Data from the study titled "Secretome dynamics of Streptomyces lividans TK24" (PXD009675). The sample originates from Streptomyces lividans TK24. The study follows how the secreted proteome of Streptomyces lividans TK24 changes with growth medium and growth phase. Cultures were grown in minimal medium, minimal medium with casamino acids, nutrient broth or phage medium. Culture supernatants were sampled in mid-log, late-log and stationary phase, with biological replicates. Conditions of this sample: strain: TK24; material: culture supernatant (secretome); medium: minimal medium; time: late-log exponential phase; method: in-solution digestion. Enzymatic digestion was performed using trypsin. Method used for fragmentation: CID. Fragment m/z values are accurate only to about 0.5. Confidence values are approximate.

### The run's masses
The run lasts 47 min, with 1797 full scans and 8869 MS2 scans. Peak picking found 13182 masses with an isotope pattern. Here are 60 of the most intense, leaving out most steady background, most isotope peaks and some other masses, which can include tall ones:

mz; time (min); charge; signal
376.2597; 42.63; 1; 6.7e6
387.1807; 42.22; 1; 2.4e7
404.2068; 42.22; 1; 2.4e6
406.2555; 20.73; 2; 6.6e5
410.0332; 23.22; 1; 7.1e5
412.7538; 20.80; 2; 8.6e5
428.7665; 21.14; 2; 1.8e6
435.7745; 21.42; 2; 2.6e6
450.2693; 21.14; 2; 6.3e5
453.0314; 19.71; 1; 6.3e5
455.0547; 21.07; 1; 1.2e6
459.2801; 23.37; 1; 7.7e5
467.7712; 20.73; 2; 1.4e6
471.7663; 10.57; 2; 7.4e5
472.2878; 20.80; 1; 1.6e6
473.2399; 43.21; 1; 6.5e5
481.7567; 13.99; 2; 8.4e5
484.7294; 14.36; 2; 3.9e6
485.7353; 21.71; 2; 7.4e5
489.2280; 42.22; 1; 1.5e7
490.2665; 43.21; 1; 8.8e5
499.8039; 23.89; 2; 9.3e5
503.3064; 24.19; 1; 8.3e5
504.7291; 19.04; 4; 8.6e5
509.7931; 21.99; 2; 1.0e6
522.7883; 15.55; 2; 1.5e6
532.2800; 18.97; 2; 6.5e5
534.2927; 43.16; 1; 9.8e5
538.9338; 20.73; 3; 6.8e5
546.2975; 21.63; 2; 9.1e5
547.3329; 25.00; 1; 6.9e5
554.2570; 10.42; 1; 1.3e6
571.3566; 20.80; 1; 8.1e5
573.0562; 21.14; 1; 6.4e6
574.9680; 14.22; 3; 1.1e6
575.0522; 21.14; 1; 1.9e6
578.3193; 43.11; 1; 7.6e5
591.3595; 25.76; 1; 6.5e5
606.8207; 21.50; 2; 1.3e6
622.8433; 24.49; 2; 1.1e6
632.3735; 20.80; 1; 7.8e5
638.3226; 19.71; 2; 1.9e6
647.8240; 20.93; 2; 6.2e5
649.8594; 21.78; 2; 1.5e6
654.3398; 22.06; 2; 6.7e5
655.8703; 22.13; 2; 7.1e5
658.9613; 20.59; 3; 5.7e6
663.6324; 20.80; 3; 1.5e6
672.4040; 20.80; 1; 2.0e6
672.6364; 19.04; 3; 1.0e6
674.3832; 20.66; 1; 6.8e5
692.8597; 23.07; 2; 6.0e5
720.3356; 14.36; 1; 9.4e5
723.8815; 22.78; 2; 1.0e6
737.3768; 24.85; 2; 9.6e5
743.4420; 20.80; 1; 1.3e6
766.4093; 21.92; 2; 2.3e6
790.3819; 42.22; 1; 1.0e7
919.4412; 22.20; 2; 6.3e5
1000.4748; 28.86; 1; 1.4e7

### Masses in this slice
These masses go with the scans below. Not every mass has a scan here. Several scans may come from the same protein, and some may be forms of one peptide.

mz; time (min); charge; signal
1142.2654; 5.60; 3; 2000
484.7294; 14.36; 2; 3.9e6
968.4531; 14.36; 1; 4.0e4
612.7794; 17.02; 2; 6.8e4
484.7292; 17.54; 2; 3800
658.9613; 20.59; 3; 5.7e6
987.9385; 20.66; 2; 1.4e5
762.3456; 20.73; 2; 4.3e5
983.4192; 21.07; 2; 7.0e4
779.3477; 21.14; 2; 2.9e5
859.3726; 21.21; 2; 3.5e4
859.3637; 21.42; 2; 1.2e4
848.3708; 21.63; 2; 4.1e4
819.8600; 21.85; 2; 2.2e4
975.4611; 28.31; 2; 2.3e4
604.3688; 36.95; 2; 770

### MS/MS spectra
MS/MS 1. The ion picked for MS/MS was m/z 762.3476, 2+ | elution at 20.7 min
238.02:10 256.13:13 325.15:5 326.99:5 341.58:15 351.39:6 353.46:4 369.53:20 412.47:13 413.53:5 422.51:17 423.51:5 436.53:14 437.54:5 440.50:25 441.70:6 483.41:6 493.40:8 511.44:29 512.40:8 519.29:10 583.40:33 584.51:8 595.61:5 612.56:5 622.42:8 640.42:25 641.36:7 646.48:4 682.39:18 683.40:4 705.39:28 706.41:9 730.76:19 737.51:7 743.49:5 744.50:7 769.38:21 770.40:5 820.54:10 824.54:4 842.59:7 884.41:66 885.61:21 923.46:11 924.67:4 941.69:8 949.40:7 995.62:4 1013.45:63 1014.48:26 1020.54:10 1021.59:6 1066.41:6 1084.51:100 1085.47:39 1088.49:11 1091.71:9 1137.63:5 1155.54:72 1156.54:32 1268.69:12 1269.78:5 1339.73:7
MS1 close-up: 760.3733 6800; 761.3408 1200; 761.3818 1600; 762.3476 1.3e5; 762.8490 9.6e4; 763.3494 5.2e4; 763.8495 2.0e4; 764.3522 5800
Labelled peaks: 1084.51 is y9, 1155.54 is y10, 884.41 is y7, 1013.45 is y8, 1085.47 is y9 M+1, 583.40 is y4, 1156.54 is y10 M+1, 511.44 is b6, 1014.48 is y8 M+1, 440.50 is b5, 640.42 is b7, 769.38 is y6, 369.53 is b4, 682.39 is y5, 422.51 is b5-H2O, 436.53 is y3, 412.47 is a5, 256.13 is b3, 1268.69 is y11, 923.46 is b10-H2O, 1088.49 is b11, 238.02 is b3-H2O, 584.51 is y4 M+1, 941.69 is b10, 622.42 is b7-H2O, 493.40 is b6-H2O, 512.40 is b6 M+1, 641.36 is b7 M+1, 737.51 is b8-H2O, 842.59 is b9, 1339.73 is y12, 1066.41 is y9-H2O, 483.41 is a6, 441.70 is b5 M+1, 351.39 is b4-H2O, 437.54 is y3 M+1, 770.40 is y6 M+1, 423.51 is b5-H2O M+1, 1269.78 is y11 M+1, 1137.63 is y10-H2O, 824.54 is b9-H2O, 995.62 is y8-H2O, 683.40 is y5 M+1
Peptide candidates:
1. PSALAAEDSVM[+15.9949]C[+57.0215]TR 99%
Protein: Protease inhibitor (sti1, P61153)

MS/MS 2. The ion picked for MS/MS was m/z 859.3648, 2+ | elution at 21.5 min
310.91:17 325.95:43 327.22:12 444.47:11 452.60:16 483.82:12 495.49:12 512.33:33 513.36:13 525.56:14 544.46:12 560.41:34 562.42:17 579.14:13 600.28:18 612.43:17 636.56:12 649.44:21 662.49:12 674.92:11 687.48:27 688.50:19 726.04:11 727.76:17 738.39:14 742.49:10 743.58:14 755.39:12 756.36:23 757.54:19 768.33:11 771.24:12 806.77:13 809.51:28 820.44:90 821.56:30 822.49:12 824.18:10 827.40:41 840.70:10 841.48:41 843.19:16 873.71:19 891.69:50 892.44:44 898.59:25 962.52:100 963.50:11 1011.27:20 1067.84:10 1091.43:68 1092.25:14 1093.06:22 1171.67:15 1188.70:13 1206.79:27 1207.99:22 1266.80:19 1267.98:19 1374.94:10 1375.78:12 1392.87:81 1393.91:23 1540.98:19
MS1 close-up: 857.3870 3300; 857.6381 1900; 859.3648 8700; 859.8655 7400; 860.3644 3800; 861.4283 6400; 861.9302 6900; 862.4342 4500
Labelled peaks: 962.52 is b11, 820.44 is b9, 1392.87 is b15, 1091.43 is b12, 891.69 is b10, 325.95 is y2, 827.40 is y7, 512.33 is y4, 821.56 is b9 M+1, 1206.79 is b13, 898.59 is y8, 756.36 is y6, 1393.91 is b15 M+1, 1207.99 is b13 M+1, 1011.27 is y9, 1266.80 is y12, 1267.98 is y12 M+1, 1092.25 is b12 M+1, 738.39 is y6-H2O, 1188.70 is b13-H2O, 513.36 is y4 M+1, 636.56 is b7, 963.50 is b11 M+1, 824.18 is y16++
Peptide candidates:
1. AAHGDPSALAAEDSVM[+15.9949]C[+57.0215] 99%
Protein: Protease inhibitor (sti1, P61153)

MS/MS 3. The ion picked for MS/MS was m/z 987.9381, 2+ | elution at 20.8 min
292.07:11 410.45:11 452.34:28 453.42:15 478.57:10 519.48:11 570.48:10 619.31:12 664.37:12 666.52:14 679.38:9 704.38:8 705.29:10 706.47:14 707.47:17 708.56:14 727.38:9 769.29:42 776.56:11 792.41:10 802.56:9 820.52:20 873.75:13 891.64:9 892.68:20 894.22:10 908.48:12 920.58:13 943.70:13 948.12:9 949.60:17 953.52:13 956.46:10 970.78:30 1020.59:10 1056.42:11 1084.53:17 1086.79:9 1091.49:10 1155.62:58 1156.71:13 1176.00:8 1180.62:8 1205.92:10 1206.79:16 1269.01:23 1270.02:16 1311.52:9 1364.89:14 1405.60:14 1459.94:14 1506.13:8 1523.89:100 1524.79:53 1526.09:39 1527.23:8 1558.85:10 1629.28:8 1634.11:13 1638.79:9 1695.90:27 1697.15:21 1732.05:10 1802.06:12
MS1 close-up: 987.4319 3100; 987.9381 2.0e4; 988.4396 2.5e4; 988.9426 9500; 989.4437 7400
Compared with scan 2, this peptide measures about 257.15 Da heavier. Shared peaks include scan 2's b9, b10 and b13. Moved by the same mass: scan 2's y4 to 769.29 (y6 here), y7 to 1084.53 (y9 here), y8 to 1155.62 (y10 here), y12 to 1523.89 (y14 here).
Labelled peaks: 1523.89 is y14, 1155.62 is y10, 1524.79 is y14 M+1, 769.29 is y6, 452.34 is b5, 1695.90 is y16, 820.52 is b9, 1084.53 is y9, 707.47 is b8, 1206.79 is b13, 1156.71 is y10 M+1, 943.70 is y18-H2O++, 664.37 is y5-H2O, 679.38 is a8, 1638.79 is y15, 891.64 is b10, 802.56 is b9-H2O
Peptide candidates:
1. AAHGDPSALAAEDSVM[+15.9949]C[+57.0215]TR 90%
Protein: Protease inhibitor (sti1, P61153)

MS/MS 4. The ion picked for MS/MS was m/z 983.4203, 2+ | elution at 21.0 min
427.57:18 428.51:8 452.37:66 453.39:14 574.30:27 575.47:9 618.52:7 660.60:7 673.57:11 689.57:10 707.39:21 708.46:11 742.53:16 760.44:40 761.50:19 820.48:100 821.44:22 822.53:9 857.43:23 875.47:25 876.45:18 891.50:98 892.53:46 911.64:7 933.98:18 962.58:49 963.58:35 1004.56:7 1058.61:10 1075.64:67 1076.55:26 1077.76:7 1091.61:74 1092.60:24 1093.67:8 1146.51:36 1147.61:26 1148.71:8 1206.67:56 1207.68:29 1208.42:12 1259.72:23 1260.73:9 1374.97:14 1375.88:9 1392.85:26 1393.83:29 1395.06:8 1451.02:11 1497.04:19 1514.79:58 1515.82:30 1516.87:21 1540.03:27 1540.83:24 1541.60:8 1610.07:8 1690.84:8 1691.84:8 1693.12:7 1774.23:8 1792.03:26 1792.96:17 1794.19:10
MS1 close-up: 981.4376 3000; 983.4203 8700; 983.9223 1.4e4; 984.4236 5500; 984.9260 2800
Against scan 3, this peptide measures about 9.04 Da lighter. Recurring here: scan 3's b5, b8, b9, b10 and b13. Shifted by that mass: that scan's y6 to 760.44, y9 to 1075.64, y10 to 1146.51, y14 to 1514.79.
Labelled peaks: 820.48 is b9, 891.50 is b10, 1091.61 is b12, 1075.64 is y9, 452.37 is b5, 1514.79 is y14, 1206.67 is b13, 962.58 is b11, 892.53 is b10 M+1, 760.44 is y6, 1146.51 is y10, 963.58 is b11 M+1, 1515.82 is y14 M+1, 1207.68 is b13 M+1, 574.30 is y4, 1540.03 is b16, 1792.03 is b18, 1076.55 is y9 M+1, 1147.61 is y10 M+1, 1392.85 is b15, 875.47 is y7, 1092.60 is b12 M+1, 1259.72 is y11, 857.43 is y7-H2O, 821.44 is b9 M+1, 707.39 is b8, 761.50 is y6 M+1, 876.45 is y7 M+1, 1792.96 is b18 M+1, 742.53 is y6-H2O, 453.39 is b5 M+1, 673.57 is y5, 708.46 is b8 M+1, 1058.61 is y9-NH3, 689.57 is b8-H2O, 1260.73 is y11 M+1, 575.47 is y4 M+1, 1690.84 is b17, 1691.84 is b17 M+1, 618.52 is b7-H2O, 1004.56 is y8
Peptide candidates:
1. AAHGDPSALAAEDSVM[+15.9949]C[+47.9847]TR 85%
Protein: Protease inhibitor (sti1, P61153)

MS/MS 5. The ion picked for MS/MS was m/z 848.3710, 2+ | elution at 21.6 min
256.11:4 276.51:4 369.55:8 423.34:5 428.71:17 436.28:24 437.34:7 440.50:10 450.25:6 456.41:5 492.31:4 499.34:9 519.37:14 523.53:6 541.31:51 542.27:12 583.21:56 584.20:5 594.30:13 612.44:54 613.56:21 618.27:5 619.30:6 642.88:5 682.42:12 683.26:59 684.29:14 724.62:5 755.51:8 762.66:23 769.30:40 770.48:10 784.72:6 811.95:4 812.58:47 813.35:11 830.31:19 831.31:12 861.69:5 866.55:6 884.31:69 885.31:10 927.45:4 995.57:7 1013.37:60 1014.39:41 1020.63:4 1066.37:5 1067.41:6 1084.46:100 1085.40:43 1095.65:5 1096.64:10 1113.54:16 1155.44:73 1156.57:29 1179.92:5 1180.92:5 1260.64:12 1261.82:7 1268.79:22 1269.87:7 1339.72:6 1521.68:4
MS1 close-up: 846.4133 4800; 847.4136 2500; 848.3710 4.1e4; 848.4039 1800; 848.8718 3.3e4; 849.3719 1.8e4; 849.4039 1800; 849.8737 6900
Compared with scan 1, this peptide measures about 172.05 Da heavier. Shared peaks include that scan's y5, y6, y7, y8, y9, y10, y11 and y12. Shifted by that mass: scan 1's b4 to 541.31 (b6 here), b5 to 612.44 (b7 here), b6 to 683.26 (b8 here), b7 to 812.58 (b9 here), b10 to 1113.54 (b12 here).
Labelled peaks: 1084.46 is y9, 1155.44 is y10, 884.31 is y7, 1013.37 is y8, 683.26 is b8, 583.21 is y4, 612.44 is b7, 541.31 is b6, 812.58 is b9, 1085.40 is y9 M+1, 769.30 is y6, 1156.57 is y10 M+1, 436.28 is y3, 762.66 is y14++, 1268.79 is y11, 613.56 is b7 M+1, 1113.54 is b12, 684.29 is b8 M+1, 594.30 is b7-H2O, 682.42 is y5, 1260.64 is b13, 542.27 is b6 M+1, 885.31 is y7 M+1, 770.48 is y6 M+1, 995.57 is y8-H2O, 1269.87 is y11 M+1, 437.34 is y3 M+1, 1261.82 is b13 M+1, 1067.41 is y9-NH3, 1339.72 is y12, 1095.65 is b12-H2O, 1066.37 is y9-H2O, 927.45 is b10, 1521.68 is b15
Peptide candidates:
1. GDPSALAAEDSVM[+15.9949]C[+57.0215]TR 99%
Protein: Protease inhibitor (sti1, P61153)

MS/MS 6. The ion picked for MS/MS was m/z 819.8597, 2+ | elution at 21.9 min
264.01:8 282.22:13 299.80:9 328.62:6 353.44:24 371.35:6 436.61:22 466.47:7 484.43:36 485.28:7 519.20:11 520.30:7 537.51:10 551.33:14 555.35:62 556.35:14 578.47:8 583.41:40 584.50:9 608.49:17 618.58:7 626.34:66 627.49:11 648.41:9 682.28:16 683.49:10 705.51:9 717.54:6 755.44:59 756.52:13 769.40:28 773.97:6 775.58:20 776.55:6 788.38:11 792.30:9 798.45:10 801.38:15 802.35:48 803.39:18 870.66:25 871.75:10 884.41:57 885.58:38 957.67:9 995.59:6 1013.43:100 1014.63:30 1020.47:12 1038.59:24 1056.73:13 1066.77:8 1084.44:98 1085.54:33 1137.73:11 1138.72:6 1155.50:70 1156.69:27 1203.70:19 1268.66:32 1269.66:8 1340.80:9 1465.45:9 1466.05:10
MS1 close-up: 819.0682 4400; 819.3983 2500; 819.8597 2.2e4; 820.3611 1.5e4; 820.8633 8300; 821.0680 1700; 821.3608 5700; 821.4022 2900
Against scan 5, the neutral mass is about 57.02 Da lighter. Recurring here: scan 5's y4, y5, y6, y7, y8, y9, y10 and y11. Shifted by that mass: scan 5's b6 to 484.43 (b5 here), b7 to 555.35 (b6 here), b8 to 626.34 (b7 here), b9 to 755.44 (b8 here), b13 to 1203.70 (b12 here).
Labelled peaks: 1013.43 is y8, 1084.44 is y9, 1155.50 is y10, 626.34 is b7, 555.35 is b6, 755.44 is b8, 884.41 is y7, 583.41 is y4, 885.58 is y7 M+1, 484.43 is b5, 1085.54 is y9 M+1, 1268.66 is y11, 1014.63 is y8 M+1, 769.40 is y6, 1156.69 is y10 M+1, 1038.59 is b11-H2O, 1203.70 is b12, 682.28 is y5, 556.35 is b6 M+1, 282.22 is b3-H2O, 756.52 is b8 M+1, 627.49 is b7 M+1, 584.50 is y4 M+1, 578.47 is y10++, 1269.66 is y11 M+1, 485.28 is b5 M+1, 466.47 is b5-H2O, 371.35 is b4, 995.59 is y8-H2O
Peptide candidates:
1. DPSALAAEDSVM[+15.9949]C[+57.0215]TR 99%
Protein: Protease inhibitor (sti1, P61153)

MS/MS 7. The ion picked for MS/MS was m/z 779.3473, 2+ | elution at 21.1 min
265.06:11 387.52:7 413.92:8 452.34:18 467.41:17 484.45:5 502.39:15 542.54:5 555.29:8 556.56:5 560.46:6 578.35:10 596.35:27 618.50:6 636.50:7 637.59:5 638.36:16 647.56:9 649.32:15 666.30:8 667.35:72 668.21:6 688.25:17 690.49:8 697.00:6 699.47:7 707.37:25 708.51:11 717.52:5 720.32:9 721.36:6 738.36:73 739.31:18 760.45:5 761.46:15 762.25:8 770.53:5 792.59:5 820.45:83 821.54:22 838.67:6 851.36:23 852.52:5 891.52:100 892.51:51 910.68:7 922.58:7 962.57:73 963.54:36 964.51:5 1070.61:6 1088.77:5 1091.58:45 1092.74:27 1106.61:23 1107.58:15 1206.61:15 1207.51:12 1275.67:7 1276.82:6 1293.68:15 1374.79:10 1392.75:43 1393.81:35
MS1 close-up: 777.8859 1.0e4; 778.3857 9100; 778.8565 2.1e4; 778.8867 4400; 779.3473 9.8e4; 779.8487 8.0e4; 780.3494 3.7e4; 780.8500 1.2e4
Relative to scan 2, the neutral mass is about 160.03 Da lighter. Recurring here: that scan's b7, b9, b10, b11, b12, b13 and b15. Moved by the same mass: scan 2's y6 to 596.35 (y5 here), y7 to 667.35 (y6 here), y8 to 738.36 (y7 here), y9 to 851.36 (y8 here), y12 to 1106.61 (y11 here).
Labelled peaks: 891.52 is b10, 820.45 is b9, 738.36 is y7, 962.57 is b11, 667.35 is y6, 892.51 is b10 M+1, 1091.58 is b12, 1392.75 is b15, 963.54 is b11 M+1, 1393.81 is b15 M+1, 596.35 is y5, 1092.74 is b12 M+1, 707.37 is b8, 1106.61 is y11, 851.36 is y8, 821.54 is b9 M+1, 452.34 is b5, 739.31 is y7 M+1, 467.41 is y4, 649.32 is y6-H2O, 1293.68 is b14, 1206.61 is b13, 1107.58 is y11 M+1, 1207.51 is b13 M+1, 1374.79 is b15-H2O, 578.35 is y5-H2O, 647.56 is b14++, 720.32 is y7-H2O, 699.47 is y14-H2O++, 636.50 is b7, 922.58 is y9, 1275.67 is b14-H2O, 668.21 is y6 M+1, 618.50 is b7-H2O, 697.00 is b15++, 1276.82 is b14-H2O M+1, 852.52 is y8 M+1, 792.59 is a9, 770.53 is precursor-H2O++
Peptide candidates:
1. AAHGDPSALAAEDSVM[+15.9949] 99%
Protein: Protease inhibitor (sti1, P61153)

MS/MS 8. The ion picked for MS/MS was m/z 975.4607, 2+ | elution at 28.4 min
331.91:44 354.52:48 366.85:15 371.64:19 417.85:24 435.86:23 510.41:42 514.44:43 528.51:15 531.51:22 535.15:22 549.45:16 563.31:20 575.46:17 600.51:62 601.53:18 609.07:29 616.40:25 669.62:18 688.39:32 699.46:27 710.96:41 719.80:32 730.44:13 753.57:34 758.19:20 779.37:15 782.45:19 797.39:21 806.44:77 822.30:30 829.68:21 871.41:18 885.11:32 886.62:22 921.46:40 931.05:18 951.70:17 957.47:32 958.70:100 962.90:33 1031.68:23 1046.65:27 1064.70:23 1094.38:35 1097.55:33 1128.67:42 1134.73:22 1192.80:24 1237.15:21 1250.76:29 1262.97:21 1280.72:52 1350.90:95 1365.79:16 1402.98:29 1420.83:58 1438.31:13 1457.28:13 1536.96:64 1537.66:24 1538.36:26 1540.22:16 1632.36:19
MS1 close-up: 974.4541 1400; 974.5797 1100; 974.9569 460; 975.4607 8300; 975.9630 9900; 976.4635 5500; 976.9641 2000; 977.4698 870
Labelled peaks: 1350.90 is b13, 1536.96 is b15, 600.51 is y5, 1128.67 is y11, 719.80 is b14++, 822.30 is b7, 1046.65 is b9-H2O, 1192.80 is b11, 1064.70 is b9, 886.62 is y9, 563.31 is b5, 601.53 is y5 M+1
Peptide candidates:
1. TFANEC[+57.0215]VKNAGSASVFTF 90%
Protein: Protease inhibitor (sti1, P61153)

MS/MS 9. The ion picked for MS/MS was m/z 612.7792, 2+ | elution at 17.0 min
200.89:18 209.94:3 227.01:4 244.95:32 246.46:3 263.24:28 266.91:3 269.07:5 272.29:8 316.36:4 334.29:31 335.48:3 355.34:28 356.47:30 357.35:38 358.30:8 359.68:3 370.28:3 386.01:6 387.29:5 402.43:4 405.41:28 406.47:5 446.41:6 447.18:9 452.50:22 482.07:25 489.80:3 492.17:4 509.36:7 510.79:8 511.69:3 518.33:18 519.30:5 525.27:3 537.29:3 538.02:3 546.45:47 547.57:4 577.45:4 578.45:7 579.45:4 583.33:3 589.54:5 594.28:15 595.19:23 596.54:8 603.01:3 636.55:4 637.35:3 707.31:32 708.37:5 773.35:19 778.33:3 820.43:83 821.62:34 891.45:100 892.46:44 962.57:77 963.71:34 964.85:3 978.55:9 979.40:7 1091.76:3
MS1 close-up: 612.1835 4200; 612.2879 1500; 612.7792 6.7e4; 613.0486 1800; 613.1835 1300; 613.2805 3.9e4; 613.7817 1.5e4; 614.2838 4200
Against scan 7, this peptide measures about 333.14 Da lighter. Shared peaks include that scan's b5, b7, b8, b9, b10, b11 and b12. Shifted by that mass: scan 7's y5 to 263.24 (y2 here), y6 to 334.29 (y3 here), y7 to 405.41 (y4 here), y8 to 518.33 (y5 here), y9 to 589.54 (y6 here).
Labelled peaks: 891.45 is b10, 820.43 is b9, 962.57 is b11, 546.45 is b12++, 892.46 is b10 M+1, 963.71 is b11 M+1, 821.62 is b9 M+1, 707.31 is b8, 334.29 is y3, 405.41 is y4, 263.24 is y2, 482.07 is b11++, 452.50 is b5, 773.35 is y8, 518.33 is y5, 406.47 is y4 M+1, 387.29 is y4-H2O, 708.37 is b8 M+1, 519.30 is y5 M+1, 589.54 is y6, 636.55 is b7, 577.45 is y12++, 1091.76 is b12
Peptide candidates:
1. AAHGDPSALAAED 99%
Protein: Protease inhibitor (sti1, P61153)

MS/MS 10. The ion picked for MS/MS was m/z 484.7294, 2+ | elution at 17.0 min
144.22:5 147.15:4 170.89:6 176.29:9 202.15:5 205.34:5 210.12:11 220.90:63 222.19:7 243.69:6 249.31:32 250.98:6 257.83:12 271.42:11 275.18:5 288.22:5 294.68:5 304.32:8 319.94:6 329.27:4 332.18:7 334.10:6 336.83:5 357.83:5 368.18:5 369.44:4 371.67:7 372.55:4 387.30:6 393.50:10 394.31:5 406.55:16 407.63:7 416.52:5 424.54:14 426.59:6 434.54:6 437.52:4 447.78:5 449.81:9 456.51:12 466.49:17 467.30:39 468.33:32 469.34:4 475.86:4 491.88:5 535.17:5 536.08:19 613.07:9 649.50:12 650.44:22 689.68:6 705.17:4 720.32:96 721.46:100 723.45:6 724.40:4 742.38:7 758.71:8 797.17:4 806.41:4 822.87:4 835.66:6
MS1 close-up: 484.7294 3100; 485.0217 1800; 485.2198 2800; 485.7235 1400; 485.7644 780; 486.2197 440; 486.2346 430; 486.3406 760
Labelled peaks: 720.32 is y6, 249.31 is b2, 406.55 is y3, 649.50 is y5, 723.45 is b6, 147.15 is y1
Peptide candidates:
1. TFANEC[+57.0215]VK 98%
Protein: Protease inhibitor (sti1, P61153)

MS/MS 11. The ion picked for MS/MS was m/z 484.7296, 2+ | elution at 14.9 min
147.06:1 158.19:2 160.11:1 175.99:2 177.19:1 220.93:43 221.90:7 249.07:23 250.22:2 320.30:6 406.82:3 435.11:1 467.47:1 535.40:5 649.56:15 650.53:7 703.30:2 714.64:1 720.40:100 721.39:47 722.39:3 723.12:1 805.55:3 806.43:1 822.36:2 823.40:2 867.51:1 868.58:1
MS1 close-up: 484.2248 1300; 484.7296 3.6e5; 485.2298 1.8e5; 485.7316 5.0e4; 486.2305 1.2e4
The same precursor as scan 10, but 2 min earlier. Recurring here: that scan's b2, y5 and y6.
Labelled peaks: 720.40 is y6, 721.39 is y6 M+1, 220.93 is a2, 249.07 is b2, 649.56 is y5, 650.53 is y5 M+1, 320.30 is b3, 805.55 is b7-NH3, 806.43 is b7-NH3 M+1
Peptide candidates:
1. TFANEC[+57.0215]VK 99%
Protein: Protease inhibitor (sti1, P61153)

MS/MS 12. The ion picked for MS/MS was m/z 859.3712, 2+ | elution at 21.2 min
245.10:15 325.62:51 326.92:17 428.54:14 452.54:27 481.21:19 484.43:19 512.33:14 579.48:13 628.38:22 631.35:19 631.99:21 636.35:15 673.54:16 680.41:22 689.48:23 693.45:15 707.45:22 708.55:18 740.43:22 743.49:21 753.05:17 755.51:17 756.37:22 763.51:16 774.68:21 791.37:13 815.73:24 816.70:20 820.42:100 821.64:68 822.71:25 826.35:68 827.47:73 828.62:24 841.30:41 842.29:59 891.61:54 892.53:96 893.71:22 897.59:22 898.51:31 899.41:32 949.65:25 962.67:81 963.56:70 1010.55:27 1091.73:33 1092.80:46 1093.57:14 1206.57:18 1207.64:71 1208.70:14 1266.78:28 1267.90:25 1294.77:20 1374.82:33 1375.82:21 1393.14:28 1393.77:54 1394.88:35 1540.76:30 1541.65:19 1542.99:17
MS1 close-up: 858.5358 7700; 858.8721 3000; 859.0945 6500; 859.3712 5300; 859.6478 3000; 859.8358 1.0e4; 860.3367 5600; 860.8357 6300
Same precursor as scan 2 and at about the same time. The peaks in common include scan 2's b11, b12, b13, y4, y6, y7, y8 and y12.
Labelled peaks: 820.42 is b9, 962.67 is b11, 827.47 is y7, 891.61 is b10, 1091.73 is b12, 1374.82 is b15-H2O, 898.51 is y8, 1266.78 is y12, 452.54 is b5, 1267.90 is y12 M+1, 828.62 is y7 M+1, 689.48 is b8-H2O, 756.37 is y6, 707.45 is b8, 1375.82 is b15-H2O M+1, 1206.57 is b13, 636.35 is b7, 512.33 is y4
Peptide candidates:
1. AAHGDPSALAAEDSVM[+15.9949]C[+57.0215] 90%
Protein: Protease inhibitor (sti1, P61153)

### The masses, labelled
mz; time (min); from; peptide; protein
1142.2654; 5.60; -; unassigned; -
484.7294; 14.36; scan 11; TFANEC[+57.0215]VK; sti1
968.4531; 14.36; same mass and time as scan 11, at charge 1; TFANEC[+57.0215]VK; sti1
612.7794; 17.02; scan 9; AAHGDPSALAAED; sti1
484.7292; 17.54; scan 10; TFANEC[+57.0215]VK; sti1
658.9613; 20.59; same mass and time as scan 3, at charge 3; AAHGDPSALAAEDSVM[+15.9949]C[+57.0215]TR; sti1
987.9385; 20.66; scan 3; AAHGDPSALAAEDSVM[+15.9949]C[+57.0215]TR; sti1
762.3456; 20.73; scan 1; PSALAAEDSVM[+15.9949]C[+57.0215]TR; sti1
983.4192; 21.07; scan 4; AAHGDPSALAAEDSVM[+15.9949]C[+47.9847]TR; sti1
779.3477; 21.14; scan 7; AAHGDPSALAAEDSVM[+15.9949]; sti1
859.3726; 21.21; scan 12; AAHGDPSALAAEDSVM[+15.9949]C[+57.0215]; sti1
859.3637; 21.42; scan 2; AAHGDPSALAAEDSVM[+15.9949]C[+57.0215]; sti1
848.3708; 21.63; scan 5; GDPSALAAEDSVM[+15.9949]C[+57.0215]TR; sti1
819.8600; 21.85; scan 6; DPSALAAEDSVM[+15.9949]C[+57.0215]TR; sti1
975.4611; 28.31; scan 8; TFANEC[+57.0215]VKNAGSASVFTF; sti1
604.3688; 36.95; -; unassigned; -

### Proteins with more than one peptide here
- Scans 1, 2, 3, 4, 5, 6, 7, 8, 9, 10, 11 and 12: 9 peptides of Protease inhibitor (sti1, P61153). These scans cover residues 86-104 and 127-144 of its 144 residues.